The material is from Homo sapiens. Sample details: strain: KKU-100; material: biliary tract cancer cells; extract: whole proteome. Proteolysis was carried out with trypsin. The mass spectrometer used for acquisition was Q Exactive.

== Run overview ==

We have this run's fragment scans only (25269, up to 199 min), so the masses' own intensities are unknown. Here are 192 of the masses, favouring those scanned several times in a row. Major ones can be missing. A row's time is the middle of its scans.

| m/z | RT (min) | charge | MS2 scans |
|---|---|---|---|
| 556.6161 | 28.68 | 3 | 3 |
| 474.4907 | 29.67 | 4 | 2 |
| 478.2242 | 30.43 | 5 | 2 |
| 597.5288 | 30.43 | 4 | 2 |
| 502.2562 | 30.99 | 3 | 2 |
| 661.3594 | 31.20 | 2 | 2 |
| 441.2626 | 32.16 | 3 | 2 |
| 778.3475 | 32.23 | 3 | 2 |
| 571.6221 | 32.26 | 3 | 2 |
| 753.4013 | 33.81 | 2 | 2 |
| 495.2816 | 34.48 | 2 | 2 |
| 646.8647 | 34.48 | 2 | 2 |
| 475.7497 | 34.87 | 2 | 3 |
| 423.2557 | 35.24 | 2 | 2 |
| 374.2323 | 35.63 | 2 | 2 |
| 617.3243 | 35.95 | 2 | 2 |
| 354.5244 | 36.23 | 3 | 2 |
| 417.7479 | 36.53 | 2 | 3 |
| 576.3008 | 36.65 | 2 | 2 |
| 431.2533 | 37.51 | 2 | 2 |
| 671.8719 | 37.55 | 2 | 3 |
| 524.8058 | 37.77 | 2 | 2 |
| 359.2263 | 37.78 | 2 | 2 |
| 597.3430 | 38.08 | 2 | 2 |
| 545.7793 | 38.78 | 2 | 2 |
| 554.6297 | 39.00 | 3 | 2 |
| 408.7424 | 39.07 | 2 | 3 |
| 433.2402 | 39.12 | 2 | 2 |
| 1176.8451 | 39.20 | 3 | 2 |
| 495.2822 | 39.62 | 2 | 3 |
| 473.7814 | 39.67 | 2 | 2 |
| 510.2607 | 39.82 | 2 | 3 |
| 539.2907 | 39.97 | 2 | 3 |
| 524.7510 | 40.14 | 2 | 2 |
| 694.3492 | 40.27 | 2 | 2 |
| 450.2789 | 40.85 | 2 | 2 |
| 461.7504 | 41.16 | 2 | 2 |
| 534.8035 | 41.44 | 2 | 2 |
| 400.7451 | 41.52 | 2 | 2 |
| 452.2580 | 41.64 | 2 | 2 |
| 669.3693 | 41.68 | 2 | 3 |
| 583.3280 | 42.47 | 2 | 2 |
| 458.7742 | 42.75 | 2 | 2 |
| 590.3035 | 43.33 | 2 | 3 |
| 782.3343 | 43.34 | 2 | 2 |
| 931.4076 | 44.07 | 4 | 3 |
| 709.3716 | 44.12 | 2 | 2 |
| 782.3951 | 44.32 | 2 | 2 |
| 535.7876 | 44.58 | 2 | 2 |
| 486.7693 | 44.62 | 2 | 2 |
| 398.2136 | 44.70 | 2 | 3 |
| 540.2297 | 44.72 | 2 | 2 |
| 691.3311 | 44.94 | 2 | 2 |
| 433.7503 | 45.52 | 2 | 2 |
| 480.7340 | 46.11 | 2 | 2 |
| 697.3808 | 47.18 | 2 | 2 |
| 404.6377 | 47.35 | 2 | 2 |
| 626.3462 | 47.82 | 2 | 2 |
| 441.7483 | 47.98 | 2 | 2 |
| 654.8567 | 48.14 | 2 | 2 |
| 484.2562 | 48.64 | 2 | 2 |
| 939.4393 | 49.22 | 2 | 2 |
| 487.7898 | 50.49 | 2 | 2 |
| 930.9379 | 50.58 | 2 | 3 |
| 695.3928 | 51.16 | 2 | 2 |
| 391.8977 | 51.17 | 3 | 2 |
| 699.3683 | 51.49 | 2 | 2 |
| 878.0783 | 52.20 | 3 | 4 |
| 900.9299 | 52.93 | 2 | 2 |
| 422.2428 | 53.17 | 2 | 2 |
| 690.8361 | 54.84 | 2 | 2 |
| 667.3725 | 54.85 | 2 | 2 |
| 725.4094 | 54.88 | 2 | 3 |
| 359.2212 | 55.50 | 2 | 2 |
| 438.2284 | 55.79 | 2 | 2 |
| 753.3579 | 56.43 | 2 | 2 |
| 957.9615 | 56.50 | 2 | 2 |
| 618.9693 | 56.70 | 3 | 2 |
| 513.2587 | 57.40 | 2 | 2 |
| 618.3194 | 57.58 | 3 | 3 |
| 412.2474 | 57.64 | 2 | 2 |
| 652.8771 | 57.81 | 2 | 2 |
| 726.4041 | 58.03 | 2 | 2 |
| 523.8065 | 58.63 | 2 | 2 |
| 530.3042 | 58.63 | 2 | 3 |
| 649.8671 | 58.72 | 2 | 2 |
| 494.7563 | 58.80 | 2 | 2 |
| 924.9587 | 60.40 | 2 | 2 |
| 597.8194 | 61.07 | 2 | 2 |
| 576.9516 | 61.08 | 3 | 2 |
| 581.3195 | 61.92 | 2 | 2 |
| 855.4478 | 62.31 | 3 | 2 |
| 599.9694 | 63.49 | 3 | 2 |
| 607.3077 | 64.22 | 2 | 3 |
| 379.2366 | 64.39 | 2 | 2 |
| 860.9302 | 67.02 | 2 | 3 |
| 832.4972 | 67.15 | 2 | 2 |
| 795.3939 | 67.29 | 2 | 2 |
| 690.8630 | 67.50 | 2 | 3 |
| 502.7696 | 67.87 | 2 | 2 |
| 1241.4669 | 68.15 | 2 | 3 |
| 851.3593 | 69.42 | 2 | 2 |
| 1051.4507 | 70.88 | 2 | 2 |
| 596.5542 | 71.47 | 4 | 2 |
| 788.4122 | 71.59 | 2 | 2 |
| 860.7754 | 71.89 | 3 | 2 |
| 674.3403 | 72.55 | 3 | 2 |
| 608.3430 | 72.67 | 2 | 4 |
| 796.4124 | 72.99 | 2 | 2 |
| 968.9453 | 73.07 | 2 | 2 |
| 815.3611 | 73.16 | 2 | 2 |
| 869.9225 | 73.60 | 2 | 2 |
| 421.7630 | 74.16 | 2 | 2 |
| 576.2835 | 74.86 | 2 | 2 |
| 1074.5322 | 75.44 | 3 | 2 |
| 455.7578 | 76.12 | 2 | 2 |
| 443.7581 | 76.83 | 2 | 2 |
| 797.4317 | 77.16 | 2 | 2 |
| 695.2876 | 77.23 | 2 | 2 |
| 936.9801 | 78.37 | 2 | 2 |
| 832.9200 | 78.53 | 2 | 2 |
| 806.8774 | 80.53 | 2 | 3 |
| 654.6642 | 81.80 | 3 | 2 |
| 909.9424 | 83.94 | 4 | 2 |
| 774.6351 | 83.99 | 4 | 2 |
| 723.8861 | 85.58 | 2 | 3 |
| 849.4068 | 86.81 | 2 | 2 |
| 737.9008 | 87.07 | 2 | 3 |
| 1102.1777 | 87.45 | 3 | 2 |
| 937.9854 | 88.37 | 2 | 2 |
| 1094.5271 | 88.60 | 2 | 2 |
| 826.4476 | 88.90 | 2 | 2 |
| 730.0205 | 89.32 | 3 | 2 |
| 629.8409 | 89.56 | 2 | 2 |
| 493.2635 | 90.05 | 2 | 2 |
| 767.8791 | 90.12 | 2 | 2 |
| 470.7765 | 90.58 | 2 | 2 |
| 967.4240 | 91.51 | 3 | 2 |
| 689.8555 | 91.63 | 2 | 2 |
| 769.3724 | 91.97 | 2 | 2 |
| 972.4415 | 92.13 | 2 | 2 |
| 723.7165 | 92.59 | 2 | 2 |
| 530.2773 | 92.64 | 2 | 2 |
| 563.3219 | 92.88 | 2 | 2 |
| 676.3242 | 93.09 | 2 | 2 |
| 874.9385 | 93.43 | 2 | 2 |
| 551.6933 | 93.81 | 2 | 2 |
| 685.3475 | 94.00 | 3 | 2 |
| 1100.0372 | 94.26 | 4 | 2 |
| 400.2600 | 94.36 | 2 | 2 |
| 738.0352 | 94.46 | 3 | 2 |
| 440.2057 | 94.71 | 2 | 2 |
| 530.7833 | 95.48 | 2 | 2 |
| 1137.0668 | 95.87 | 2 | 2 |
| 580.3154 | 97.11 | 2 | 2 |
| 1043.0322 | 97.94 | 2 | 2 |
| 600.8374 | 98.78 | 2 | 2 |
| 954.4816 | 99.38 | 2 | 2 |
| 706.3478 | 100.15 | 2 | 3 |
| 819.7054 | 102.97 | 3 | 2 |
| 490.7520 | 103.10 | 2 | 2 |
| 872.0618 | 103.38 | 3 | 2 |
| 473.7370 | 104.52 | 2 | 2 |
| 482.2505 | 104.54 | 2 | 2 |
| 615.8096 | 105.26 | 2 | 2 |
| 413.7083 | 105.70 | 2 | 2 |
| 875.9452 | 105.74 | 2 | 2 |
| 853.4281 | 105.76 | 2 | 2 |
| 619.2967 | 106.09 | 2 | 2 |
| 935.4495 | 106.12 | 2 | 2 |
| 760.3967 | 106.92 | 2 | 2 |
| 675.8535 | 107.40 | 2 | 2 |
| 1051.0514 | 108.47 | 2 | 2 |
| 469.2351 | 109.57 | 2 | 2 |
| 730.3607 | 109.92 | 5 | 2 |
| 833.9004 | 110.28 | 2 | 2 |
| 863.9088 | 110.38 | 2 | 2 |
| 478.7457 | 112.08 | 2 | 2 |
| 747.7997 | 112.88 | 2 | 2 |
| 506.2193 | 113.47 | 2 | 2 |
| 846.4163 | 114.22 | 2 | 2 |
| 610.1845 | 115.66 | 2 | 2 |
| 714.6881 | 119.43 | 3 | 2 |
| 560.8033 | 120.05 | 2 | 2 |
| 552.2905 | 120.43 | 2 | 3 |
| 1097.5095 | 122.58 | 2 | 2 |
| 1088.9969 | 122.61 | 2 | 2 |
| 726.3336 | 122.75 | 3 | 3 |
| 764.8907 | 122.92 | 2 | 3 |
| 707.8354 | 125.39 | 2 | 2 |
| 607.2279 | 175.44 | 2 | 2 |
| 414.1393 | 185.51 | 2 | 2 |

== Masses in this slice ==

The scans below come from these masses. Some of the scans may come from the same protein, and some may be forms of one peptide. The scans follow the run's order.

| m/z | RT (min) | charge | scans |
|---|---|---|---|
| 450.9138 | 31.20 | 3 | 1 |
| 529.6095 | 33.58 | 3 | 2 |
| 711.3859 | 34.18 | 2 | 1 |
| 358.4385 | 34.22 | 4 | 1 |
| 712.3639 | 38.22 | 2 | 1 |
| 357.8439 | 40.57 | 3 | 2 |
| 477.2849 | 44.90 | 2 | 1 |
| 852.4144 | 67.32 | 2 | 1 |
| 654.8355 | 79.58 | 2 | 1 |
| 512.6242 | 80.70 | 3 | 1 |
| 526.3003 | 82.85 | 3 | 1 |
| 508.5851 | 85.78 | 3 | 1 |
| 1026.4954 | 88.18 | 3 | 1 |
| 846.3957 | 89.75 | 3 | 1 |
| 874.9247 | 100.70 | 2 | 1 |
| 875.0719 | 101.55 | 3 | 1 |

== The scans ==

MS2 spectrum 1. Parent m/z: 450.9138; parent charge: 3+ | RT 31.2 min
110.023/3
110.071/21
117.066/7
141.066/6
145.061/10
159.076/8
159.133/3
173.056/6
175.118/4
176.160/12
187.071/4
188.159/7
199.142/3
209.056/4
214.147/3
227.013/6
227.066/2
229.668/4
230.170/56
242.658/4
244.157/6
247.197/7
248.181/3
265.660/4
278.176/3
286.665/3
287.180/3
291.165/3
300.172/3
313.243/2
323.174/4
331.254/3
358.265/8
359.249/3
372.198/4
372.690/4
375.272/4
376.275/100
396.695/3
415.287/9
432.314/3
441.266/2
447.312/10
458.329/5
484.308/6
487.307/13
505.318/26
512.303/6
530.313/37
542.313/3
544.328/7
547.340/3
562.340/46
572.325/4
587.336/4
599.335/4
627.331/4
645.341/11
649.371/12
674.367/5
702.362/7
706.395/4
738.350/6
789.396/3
Proposed sequence: (+229.16)-KGDDGSGEK(+229.16)
Chance of being right: 50%
Alternatives: K(+229.16)GDDGSGEK(+229.16) 50%
The fragments leave the site open.
Source protein: Scaffold attachment factor B1 (SAFB, Q15424)
What each peak is (best match): {"int GS-CO": 117.066, "int GS": 145.061, "int GE-CO": 159.076, "int GD": 173.056, "int GE": 187.071, "b2-H2O(2+)": 199.142, "whole tag": 230.170, "y2-H2O(2+)": 244.157, "b3(2+)": 265.660, "b4(2+)": 323.174, "b1": 358.265, "y1-NH3": 359.249, "y1": 376.275, "b2": 415.287, "y2-H2O": 487.307, "y2": 505.318, "b3-H2O": 512.303, "b3": 530.313, "y3-H2O": 544.328, "y3": 562.340, "b4-H2O": 627.331, "b4": 645.341, "y4": 649.371, "a5": 674.367, "b5": 702.362, "y5": 706.395, "b6": 789.396}

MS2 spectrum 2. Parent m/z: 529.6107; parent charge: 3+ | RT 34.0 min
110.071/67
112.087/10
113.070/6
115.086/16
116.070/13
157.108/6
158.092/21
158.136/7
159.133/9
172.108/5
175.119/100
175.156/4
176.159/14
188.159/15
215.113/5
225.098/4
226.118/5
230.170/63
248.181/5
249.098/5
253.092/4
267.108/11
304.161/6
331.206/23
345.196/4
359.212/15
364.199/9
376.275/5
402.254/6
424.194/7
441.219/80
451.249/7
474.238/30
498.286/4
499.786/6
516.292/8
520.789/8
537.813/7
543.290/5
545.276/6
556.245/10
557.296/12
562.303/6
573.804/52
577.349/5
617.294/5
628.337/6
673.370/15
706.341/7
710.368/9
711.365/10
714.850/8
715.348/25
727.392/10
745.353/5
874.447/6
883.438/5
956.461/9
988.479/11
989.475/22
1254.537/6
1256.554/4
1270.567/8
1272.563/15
Proposed sequence: (+229.16)-EDAK(+229.16)EDHER
Chance of being right: 99%
Alternatives: nothing close
Source protein: Nuclear pore complex protein Nup107 (NUP107, P57740)
What each peak is: {"immonium H": 110.071, "immonium R-NH3": 112.087, "y1-H2O": 157.108, "y1-NH3": 158.092, "y1": 175.119, "int DH-CO": 225.098, "whole tag": 230.170, "int HE-H2O": 249.098, "int DH": 253.092, "int HE": 267.108, "y2": 304.161, "b1": 359.212, "y3-NH3": 424.194, "y3": 441.219, "b2": 474.238, "b5(2+)": 516.292, "b3": 545.276, "y4": 556.245, "y7(2+)": 557.296, "b6(2+)": 573.804, "int DAK(+229.16)E": 673.370}

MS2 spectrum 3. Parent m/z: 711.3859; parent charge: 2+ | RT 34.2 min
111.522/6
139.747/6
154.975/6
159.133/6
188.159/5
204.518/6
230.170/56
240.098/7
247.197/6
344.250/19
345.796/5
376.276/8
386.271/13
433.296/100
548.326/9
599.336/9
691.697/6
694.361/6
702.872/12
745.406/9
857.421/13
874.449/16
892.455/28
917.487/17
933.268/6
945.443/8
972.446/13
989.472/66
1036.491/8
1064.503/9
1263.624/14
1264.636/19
Proposed sequence: (+229.16)-RTEEEN(+0.98)GK(+229.16)
Chance of being right: 99%
Alternatives: nothing close
Source protein: Pyridoxal-dependent decarboxylase domain-containing protein 1 (PDXDC1, Q6P996) (or a close relative)
What each peak is: {"whole tag": 230.170, "y1": 376.276, "b1": 386.271, "y2": 433.296, "y3": 548.326, "b3-NH3": 599.336, "parent-NH3(2+)": 702.872, "b4": 745.406, "b5-NH3": 857.421, "b5": 874.449, "b6-NH3": 972.446, "b6": 989.472, "y7": 1036.491}

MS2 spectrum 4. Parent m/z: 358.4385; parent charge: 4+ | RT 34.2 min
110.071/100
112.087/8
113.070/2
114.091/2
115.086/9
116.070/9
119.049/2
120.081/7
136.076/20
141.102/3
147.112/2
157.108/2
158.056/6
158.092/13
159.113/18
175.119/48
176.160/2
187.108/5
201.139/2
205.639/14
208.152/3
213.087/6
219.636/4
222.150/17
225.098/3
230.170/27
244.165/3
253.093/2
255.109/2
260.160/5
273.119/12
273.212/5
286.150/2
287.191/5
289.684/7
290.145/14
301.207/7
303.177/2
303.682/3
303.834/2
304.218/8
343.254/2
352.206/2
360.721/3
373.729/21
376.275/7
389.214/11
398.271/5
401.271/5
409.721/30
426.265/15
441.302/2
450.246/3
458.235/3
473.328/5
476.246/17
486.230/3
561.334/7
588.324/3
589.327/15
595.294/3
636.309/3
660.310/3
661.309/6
Proposed sequence: (+229.16)-GRYPDHSVDR
Chance of being right: 99%
Alternatives: nothing close
Source protein: Scaffold attachment factor B1 (SAFB, Q15424)
What each peak is: {"immonium H": 110.071, "immonium R-NH3": 112.087, "immonium Y": 136.076, "y1-H2O": 157.108, "y1-NH3": 158.092, "int SV-CO": 159.113, "y1": 175.119, "int SV": 187.108, "int PD": 213.087, "b2(2+)": 222.150, "int HS": 225.098, "whole tag": 230.170, "int DH": 253.093, "y2-NH3": 273.119, "b1": 287.191, "y2": 290.145, "b3(2+)": 303.682, "b4(2+)": 352.206, "y3": 389.214, "b5(2+)": 409.721, "b2-NH3": 426.265, "y4-H2O": 458.235, "y4": 476.246, "b3-NH3": 589.327, "y5-H2O": 595.294}

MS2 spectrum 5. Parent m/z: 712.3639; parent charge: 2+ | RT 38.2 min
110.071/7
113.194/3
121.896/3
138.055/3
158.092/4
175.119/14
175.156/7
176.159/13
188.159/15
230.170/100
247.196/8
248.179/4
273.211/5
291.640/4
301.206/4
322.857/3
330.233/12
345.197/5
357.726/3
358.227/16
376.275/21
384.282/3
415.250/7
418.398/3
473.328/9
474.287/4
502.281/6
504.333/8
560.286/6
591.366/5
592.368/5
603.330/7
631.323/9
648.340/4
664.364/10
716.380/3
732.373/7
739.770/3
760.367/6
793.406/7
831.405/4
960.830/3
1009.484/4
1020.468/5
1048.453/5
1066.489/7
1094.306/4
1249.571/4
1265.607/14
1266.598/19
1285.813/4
Proposed sequence: (+229.16)-QGSEEC(+57.02)QK(+229.16)
Chance of being right: 99%
Alternatives: nothing close
Source protein: Probable ATP-dependent RNA helicase DHX34 (DHX34, Q14147)
What each peak is: {"whole tag": 230.170, "a1": 330.233, "b1": 358.227, "y1": 376.275, "b2": 415.250, "a3": 474.287, "b3": 502.281, "y2": 504.333, "a4": 603.330, "b4": 631.323, "y3": 664.364, "a5": 732.373, "b5": 760.367, "y4": 793.406, "y6": 1009.484, "b7": 1048.453}

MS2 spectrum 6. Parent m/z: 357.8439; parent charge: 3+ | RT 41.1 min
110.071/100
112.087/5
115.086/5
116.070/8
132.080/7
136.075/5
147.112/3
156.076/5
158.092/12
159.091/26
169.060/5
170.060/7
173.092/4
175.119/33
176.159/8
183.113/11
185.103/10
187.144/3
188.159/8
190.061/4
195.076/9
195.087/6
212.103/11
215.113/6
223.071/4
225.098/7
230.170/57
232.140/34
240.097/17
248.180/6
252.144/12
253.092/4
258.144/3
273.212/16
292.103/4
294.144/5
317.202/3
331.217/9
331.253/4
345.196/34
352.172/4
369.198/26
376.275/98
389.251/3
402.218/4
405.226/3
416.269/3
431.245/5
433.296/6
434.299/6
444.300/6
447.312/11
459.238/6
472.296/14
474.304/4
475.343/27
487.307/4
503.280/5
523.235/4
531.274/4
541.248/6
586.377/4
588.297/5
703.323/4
Proposed sequence: (+229.16)-DWGDHGR
Chance of being right: 99%
Alternatives: nothing close
Source protein: Scaffold attachment factor B1 (SAFB, Q15424)
What each peak is: {"immonium H": 110.071, "immonium R-NH3": 112.087, "y1-NH3": 158.092, "immonium W": 159.091, "y1": 175.119, "y3(2+)": 185.103, "int HG": 195.087, "y2-NH3": 215.113, "int DH-CO": 225.098, "whole tag": 230.170, "y2": 232.140, "int DH": 253.092, "a1": 317.202, "b1": 345.196, "y3": 369.198, "a2": 503.280, "y5-H2O": 523.235, "b2": 531.274, "y5": 541.248, "b3": 588.297, "b4": 703.323}

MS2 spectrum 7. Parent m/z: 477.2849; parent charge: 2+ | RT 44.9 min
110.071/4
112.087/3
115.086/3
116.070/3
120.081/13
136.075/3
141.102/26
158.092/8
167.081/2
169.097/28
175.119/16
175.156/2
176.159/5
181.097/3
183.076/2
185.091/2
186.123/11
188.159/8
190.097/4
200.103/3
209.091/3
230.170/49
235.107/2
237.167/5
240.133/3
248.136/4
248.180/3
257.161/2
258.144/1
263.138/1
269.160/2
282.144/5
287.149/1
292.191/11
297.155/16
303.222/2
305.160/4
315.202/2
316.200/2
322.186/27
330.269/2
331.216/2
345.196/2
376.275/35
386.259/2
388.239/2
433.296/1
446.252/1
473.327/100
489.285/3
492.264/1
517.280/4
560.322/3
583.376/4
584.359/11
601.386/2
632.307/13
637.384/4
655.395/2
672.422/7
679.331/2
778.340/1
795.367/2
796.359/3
Proposed sequence: (+42.01)-AAPAQPK(+229.16)
Chance of being right: 99%
Alternatives: nothing close
Source protein: RNA helicase aquarius (AQR, O60306)
What each peak is: {"b2-H2O": 167.081, "b2": 185.091, "whole tag": 230.170, "int APA": 240.133, "b3": 282.144, "int PAQ": 297.155, "y1": 376.275, "y2": 473.327, "y3-H2O": 583.376, "y3-NH3": 584.359, "y3": 601.386, "y4-NH3": 655.395, "y4": 672.422}

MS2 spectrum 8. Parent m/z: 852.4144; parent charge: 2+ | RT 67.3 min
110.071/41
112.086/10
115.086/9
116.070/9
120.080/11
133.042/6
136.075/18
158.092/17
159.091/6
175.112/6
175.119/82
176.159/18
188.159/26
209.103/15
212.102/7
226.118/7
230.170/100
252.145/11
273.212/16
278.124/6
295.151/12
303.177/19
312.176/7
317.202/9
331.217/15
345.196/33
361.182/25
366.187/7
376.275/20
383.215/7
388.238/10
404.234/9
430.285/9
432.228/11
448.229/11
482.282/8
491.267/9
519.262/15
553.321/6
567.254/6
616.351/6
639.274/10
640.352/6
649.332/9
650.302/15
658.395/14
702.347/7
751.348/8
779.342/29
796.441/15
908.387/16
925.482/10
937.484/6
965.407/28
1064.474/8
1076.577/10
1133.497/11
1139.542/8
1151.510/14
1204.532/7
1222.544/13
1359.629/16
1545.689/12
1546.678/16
Proposed sequence: (+229.16)-DSSMEEGVSAVAHR
Chance of being right: 99%
Alternatives: nothing close
Source protein: V-type proton ATPase 116 kDa subunit a 3 (TCIRG1, Q13488)
What each peak is: {"immonium H": 110.071, "immonium R-NH3": 112.086, "y1-NH3": 158.092, "y1": 175.119, "int AH": 209.103, "whole tag": 230.170, "y2-NH3": 295.151, "y2": 312.176, "a1": 317.202, "b1": 345.196, "y3-NH3": 366.187, "y3": 383.215, "a2": 404.234, "b2": 432.228, "y4": 482.282, "a3": 491.267, "b3": 519.262, "y5": 553.321, "y6": 640.352, "b4": 650.302, "a5": 751.348, "b5": 779.342, "y8": 796.441, "b6": 908.387, "y9": 925.482, "b7": 965.407, "b8": 1064.474, "b9-H2O": 1133.497, "b9": 1151.510, "b10-H2O": 1204.532, "b10": 1222.544, "y13": 1359.629}

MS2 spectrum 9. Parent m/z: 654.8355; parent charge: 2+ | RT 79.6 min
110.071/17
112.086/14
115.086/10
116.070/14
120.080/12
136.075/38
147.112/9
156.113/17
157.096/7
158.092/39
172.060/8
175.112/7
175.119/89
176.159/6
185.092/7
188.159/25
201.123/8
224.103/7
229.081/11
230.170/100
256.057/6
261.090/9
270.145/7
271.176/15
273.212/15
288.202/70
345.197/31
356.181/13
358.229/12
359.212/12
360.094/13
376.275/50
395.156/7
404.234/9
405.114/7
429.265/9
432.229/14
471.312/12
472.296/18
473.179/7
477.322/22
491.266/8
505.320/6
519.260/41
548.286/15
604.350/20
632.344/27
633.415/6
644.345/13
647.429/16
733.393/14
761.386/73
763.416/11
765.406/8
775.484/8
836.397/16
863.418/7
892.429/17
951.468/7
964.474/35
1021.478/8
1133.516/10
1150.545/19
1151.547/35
Proposed sequence: (+229.16)-DSSIEMELR
Chance of being right: 99%
Alternatives: nothing close
Source protein: MAX gene-associated protein (MGA, Q8IWI9)
What each peak is: {"immonium R-NH3": 112.086, "y1-NH3": 158.092, "y1": 175.119, "int SI": 201.123, "whole tag": 230.170, "int EM": 261.090, "y2-NH3": 271.176, "y2": 288.202, "b1": 345.197, "a2": 404.234, "b2": 432.229, "a3": 491.266, "b3": 519.260, "y4": 548.286, "a4": 604.350, "b4": 632.344, "a5": 733.393, "b5": 761.386, "b6": 892.429, "y8": 964.474, "b7": 1021.478}

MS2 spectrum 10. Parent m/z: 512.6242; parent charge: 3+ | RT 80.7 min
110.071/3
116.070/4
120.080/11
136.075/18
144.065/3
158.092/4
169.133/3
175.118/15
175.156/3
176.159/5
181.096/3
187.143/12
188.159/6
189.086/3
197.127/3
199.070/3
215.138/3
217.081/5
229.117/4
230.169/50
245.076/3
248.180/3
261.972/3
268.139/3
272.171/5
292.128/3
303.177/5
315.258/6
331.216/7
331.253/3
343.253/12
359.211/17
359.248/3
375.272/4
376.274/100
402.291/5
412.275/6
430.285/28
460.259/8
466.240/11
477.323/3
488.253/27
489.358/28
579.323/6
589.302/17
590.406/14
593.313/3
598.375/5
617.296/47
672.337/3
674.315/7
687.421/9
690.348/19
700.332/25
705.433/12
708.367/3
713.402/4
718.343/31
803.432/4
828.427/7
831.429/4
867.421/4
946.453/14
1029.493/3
Proposed sequence: (+229.16)-EEETLDTIK(+229.16)
Chance of being right: 99%
Alternatives: nothing close
Source protein: ATP-dependent RNA helicase DDX19A (DDX19A, Q9NUU7) (or a close relative)
What each peak is: {"int TL-CO": 187.143, "int DT-CO": 189.086, "int TL-H2O": 197.127, "int DT-H2O": 199.070, "int TL": 215.138, "int DT": 217.081, "int LD": 229.117, "whole tag": 230.169, "a1": 331.216, "b1": 359.211, "y1-NH3": 359.248, "y1": 376.274, "a2": 460.259, "b2": 488.253, "y2": 489.358, "a3": 589.302, "y3": 590.406, "b3": 617.296, "y4-H2O": 687.421, "a4": 690.348, "b4-H2O": 700.332, "y4": 705.433, "b4": 718.343, "a5": 803.432, "b5": 831.429, "b6": 946.453, "b7-H2O": 1029.493}

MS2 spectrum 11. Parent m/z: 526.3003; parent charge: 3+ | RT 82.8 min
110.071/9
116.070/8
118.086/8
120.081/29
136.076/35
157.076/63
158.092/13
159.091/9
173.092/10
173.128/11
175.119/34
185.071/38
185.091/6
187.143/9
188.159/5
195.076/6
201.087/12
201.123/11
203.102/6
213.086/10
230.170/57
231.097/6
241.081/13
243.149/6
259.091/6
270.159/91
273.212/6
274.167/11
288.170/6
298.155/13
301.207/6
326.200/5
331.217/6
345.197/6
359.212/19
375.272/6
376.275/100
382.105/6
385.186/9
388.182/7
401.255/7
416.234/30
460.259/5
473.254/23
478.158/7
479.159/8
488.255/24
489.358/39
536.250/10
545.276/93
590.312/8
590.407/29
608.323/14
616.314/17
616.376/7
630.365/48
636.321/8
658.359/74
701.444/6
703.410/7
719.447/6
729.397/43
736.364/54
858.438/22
Proposed sequence: (+229.16)-EEGLAEETLK(+229.16)
Chance of being right: 99%
Alternatives: nothing close
Source protein: WASH complex subunit 4 (WASHC4, Q2M389)
What each peak is: {"whole tag": 230.170, "a1": 331.217, "b1": 359.212, "y1": 376.275, "y5-NH3(2+)": 416.234, "a2": 460.259, "b2": 488.255, "y2": 489.358, "b3": 545.276, "y3": 590.407, "a4": 630.365, "b4": 658.359, "y4-H2O": 701.444, "y4": 719.447, "b5": 729.397, "b6": 858.438}

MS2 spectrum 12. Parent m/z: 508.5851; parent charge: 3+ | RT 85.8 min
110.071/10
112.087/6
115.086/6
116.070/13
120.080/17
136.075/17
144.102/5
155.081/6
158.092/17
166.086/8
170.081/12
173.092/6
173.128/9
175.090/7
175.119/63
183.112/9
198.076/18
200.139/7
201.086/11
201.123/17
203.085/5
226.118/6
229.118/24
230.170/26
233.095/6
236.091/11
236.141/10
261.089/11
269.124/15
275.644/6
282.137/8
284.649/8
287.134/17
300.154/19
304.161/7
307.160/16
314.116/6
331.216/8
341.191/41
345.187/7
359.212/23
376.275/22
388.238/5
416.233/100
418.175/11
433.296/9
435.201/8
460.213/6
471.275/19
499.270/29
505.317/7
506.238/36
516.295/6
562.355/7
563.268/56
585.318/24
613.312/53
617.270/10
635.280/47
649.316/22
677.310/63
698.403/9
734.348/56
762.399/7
Proposed sequence: (+229.16)-EGM(+15.99)NIVEAMER
Chance of being right: 99%
Alternatives: nothing close
Source protein: Peptidyl-prolyl cis-trans isomerase A (PPIA, P62937)
What each peak is: {"immonium R-NH3": 112.087, "y1-NH3": 158.092, "int EA-CO": 173.092, "int AM-CO": 175.090, "y1": 175.119, "int EA": 201.086, "int VE-CO": 201.123, "int AM": 203.085, "int VE": 229.118, "whole tag": 230.170, "int ME-CO": 233.095, "int ME": 261.089, "y2-NH3": 287.134, "int VEA": 300.154, "y2": 304.161, "a1": 331.216, "b1": 359.212, "a2": 388.238, "b2": 416.233, "y3-NH3": 418.175, "y3": 435.201, "b3-CH4SO": 499.270, "y4": 506.238, "b3": 563.268, "b4-CH4SO": 613.312, "y5-H2O": 617.270, "y5": 635.280, "a4": 649.316, "b4": 677.310, "y6": 734.348}

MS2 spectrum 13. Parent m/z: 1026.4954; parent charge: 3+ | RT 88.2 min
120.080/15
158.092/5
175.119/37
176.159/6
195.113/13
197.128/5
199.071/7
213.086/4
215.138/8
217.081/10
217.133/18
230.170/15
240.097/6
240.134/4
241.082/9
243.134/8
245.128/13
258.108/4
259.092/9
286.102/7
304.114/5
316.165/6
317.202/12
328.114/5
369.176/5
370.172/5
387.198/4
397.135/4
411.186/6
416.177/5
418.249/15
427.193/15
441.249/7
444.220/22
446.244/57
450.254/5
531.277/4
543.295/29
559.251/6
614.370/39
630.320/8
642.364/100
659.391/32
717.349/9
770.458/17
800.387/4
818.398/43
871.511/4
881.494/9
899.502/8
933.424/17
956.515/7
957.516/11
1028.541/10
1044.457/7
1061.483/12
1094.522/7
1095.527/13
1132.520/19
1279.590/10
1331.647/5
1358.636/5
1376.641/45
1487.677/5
Proposed sequence: SEPVK(+229.16)EESSELEQPFAQDTSSVGPDR
Chance of being right: 99%
Alternatives: nothing close
Source protein: Scaffold attachment factor B1 (SAFB, Q15424) (or a close relative)
What each peak is: {"immonium F": 120.080, "y1-NH3": 158.092, "y1": 175.119, "int PV": 197.128, "b2-H2O": 199.071, "int PD": 213.086, "int EL-CO": 215.138, "b2": 217.081, "int PF-CO": 217.133, "whole tag": 230.170, "int EQ-H2O": 240.097, "int EE-H2O": 241.082, "int EL": 243.134, "int PF": 245.128, "int EQ": 258.108, "int EE": 259.092, "int ESS-H2O": 286.102, "int ESS": 304.114, "int PFA": 316.165, "int VGPD": 369.176, "y3-NH3": 370.172, "y3": 387.198, "int AQDT": 416.177, "y4-NH3": 427.193, "b6-H2O(2+)": 441.249, "y4": 444.220, "b6(2+)": 450.254, "int PFAQD": 559.251, "y6": 630.320, "y7": 717.349, "b5": 770.458, "y8-H2O": 800.387, "y8": 818.398, "a6": 871.511, "b6-H2O": 881.494, "b6": 899.502, "y9": 933.424, "b7": 1028.541, "y10-NH3": 1044.457, "y10": 1061.483, "y11": 1132.520, "y12": 1279.590, "b10": 1331.647, "y13-H2O": 1358.636, "y13": 1376.641, "y14-NH3": 1487.677}

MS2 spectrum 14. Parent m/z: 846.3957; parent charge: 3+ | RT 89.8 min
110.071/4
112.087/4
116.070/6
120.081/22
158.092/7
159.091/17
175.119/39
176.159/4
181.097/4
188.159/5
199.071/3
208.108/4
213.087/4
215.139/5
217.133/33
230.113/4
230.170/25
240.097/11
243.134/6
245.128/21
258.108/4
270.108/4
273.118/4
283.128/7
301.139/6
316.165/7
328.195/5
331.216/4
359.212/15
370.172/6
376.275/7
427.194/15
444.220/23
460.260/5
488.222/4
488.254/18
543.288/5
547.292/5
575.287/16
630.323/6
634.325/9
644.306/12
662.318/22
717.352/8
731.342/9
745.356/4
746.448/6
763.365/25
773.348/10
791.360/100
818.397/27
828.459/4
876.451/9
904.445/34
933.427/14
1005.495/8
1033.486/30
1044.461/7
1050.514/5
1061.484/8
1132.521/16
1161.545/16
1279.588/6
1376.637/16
Relative to scan 13, this peptide measures about 540.30 Da lighter. The peaks in common include scan 13's y6, y7, y8, y9, y10, y11, y12 and y13. Shifted by that mass: scan 13's b6 to 359.212 (b1 here), b7 to 488.254 (b2 here), b10 to 791.360 (b5 here).
Proposed sequence: (+229.16)-EESSELEQPFAQDTSSVGPDR
Chance of being right: 99%
Alternatives: nothing close
Source protein: Scaffold attachment factor B1 (SAFB, Q15424) (or a close relative)
What each peak is: {"immonium R-NH3": 112.087, "immonium F": 120.081, "y1-NH3": 158.092, "y1": 175.119, "int PD": 213.087, "int EL-CO": 215.139, "int PF-CO": 217.133, "int EQ-CO": 230.113, "whole tag": 230.170, "int EQ-H2O": 240.097, "int EL": 243.134, "int PF": 245.128, "int EQ": 258.108, "int GPD": 270.108, "y2-NH3": 273.118, "int PFA": 316.165, "a1": 331.216, "b1": 359.212, "y3-NH3": 370.172, "y4-NH3": 427.194, "y4": 444.220, "a2": 460.260, "b2": 488.254, "y5": 543.288, "a3": 547.292, "b3": 575.287, "y6": 630.323, "a4": 634.325, "b4-H2O": 644.306, "b4": 662.318, "y7": 717.352, "a5": 763.365, "b5-H2O": 773.348, "b5": 791.360, "y8": 818.397, "a6": 876.451, "b6": 904.445, "y9": 933.427, "a7": 1005.495, "b7": 1033.486, "y10-NH3": 1044.461, "y10": 1061.484, "y11": 1132.521, "b8": 1161.545, "y12": 1279.588, "y13": 1376.637}

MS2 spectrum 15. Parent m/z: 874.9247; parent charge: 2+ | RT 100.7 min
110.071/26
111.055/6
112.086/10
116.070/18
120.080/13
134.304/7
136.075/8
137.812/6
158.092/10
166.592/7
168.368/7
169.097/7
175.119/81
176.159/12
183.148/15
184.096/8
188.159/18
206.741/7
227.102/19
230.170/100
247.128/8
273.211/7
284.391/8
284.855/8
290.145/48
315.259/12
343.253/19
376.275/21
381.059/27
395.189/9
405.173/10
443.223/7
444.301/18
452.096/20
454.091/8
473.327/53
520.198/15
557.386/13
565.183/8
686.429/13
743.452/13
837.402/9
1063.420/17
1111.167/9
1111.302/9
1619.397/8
Proposed sequence: (+229.16)-LTLEGLEEDDDDR
Chance of being right: 99%
Alternatives: nothing close
Source protein: Glycerophosphocholine phosphodiesterase GPCPD1 (GPCPD1, Q9NPB8)
What each peak is: {"immonium R-NH3": 112.086, "y1-NH3": 158.092, "y1": 175.119, "whole tag": 230.170, "y2": 290.145, "a1": 315.259, "b1": 343.253, "y3": 405.173, "b2": 444.301, "y4": 520.198, "b3": 557.386, "b4": 686.429, "b5": 743.452, "y9": 1063.420}

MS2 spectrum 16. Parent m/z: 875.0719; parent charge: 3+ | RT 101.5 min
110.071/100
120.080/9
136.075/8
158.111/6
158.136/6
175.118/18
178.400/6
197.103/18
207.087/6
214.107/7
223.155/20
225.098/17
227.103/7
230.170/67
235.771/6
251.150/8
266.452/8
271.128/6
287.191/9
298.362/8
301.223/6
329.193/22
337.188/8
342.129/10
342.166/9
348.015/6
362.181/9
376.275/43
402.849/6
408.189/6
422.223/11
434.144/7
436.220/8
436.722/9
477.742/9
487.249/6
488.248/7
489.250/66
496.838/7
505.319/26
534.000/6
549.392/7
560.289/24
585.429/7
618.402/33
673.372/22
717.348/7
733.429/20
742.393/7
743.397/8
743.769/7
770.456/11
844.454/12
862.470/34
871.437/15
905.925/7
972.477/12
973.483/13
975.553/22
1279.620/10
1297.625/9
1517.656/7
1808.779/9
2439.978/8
Proposed sequence: (+229.16)-GSDALS(+79.97)ETSSVS(+79.97)HIEDLEK(+229.16) isolated at M+1
Chance of being right: 55%
Alternatives: (+229.16)-GSDALS(+79.97)ETSS(+79.97)VSHIEDLEK(+229.16) isolated at M+1 15%; (+229.16)-GSDALS(+79.97)ETS(+79.97)SVSHIEDLEK(+229.16) isolated at M+1 15%
The fragments leave the site open.
Source protein: Pyridoxal-dependent decarboxylase domain-containing protein 1 (PDXDC1, Q6P996)
What each peak is (best match): {"immonium H": 110.071, "int HI-CO": 223.155, "whole tag": 230.170, "int HI": 251.150, "b1": 287.191, "y1": 376.275, "b3": 489.250, "y2": 505.319, "b4": 560.289, "y3": 618.402, "b5": 673.372, "y4": 733.429, "b6-H3PO4": 742.393, "b6-H3PO4 iso1": 743.397, "y5-H2O": 844.454, "y5": 862.470, "b7-H3PO4": 871.437, "b8-H3PO4": 972.477, "b8-H3PO4 iso1": 973.483, "y6": 975.553, "y8": 1279.620}

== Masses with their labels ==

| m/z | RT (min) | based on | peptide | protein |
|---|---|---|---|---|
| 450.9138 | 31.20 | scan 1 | (+229.16)-KGDDGSGEK(+229.16) (site uncertain) | SAFB |
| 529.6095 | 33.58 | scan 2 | (+229.16)-EDAK(+229.16)EDHER | NUP107 |
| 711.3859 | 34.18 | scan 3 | (+229.16)-RTEEEN(+0.98)GK(+229.16) | PDXDC1 (or a close relative) |
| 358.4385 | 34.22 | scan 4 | (+229.16)-GRYPDHSVDR | SAFB |
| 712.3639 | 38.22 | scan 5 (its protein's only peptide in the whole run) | (+229.16)-QGSEEC(+57.02)QK(+229.16) | DHX34 (rests on one peptide) |
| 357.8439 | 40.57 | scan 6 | (+229.16)-DWGDHGR | SAFB |
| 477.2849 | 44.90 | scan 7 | (+42.01)-AAPAQPK(+229.16) | AQR |
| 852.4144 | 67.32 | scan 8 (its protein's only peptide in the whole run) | (+229.16)-DSSMEEGVSAVAHR | TCIRG1 (rests on one peptide) |
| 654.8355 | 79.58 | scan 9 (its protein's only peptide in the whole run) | (+229.16)-DSSIEMELR | MGA (rests on one peptide) |
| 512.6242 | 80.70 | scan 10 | (+229.16)-EEETLDTIK(+229.16) | DDX19A (or a close relative) |
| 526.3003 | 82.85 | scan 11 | (+229.16)-EEGLAEETLK(+229.16) | WASHC4 |
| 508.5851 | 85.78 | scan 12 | (+229.16)-EGM(+15.99)NIVEAMER | PPIA |
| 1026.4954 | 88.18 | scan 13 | SEPVK(+229.16)EESSELEQPFAQDTSSVGPDR | SAFB (or a close relative) |
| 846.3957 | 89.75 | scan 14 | (+229.16)-EESSELEQPFAQDTSSVGPDR | SAFB (or a close relative) |
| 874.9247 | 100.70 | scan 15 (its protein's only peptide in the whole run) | (+229.16)-LTLEGLEEDDDDR | GPCPD1 (rests on one peptide) |
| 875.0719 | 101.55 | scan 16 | (+229.16)-GSDALS(+79.97)ETSSVS(+79.97)HIEDLEK(+229.16) isolated at M+1 (site uncertain) | PDXDC1 |

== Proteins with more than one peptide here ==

- Scans 1, 4, 6, 13 and 14: 5 peptides of Scaffold attachment factor B1 (SAFB, Q15424). These scans cover residues 227-252, 527-535, 755-764 and 820-826 of its 915 residues. 2 of the peptides could also come from a close relative.
- Scans 3 and 16: 2 peptides of Pyridoxal-dependent decarboxylase domain-containing protein 1 (PDXDC1, Q6P996). These scans cover residues 33-40 and 713-731 of its 788 residues. 1 of the peptides could also come from a close relative.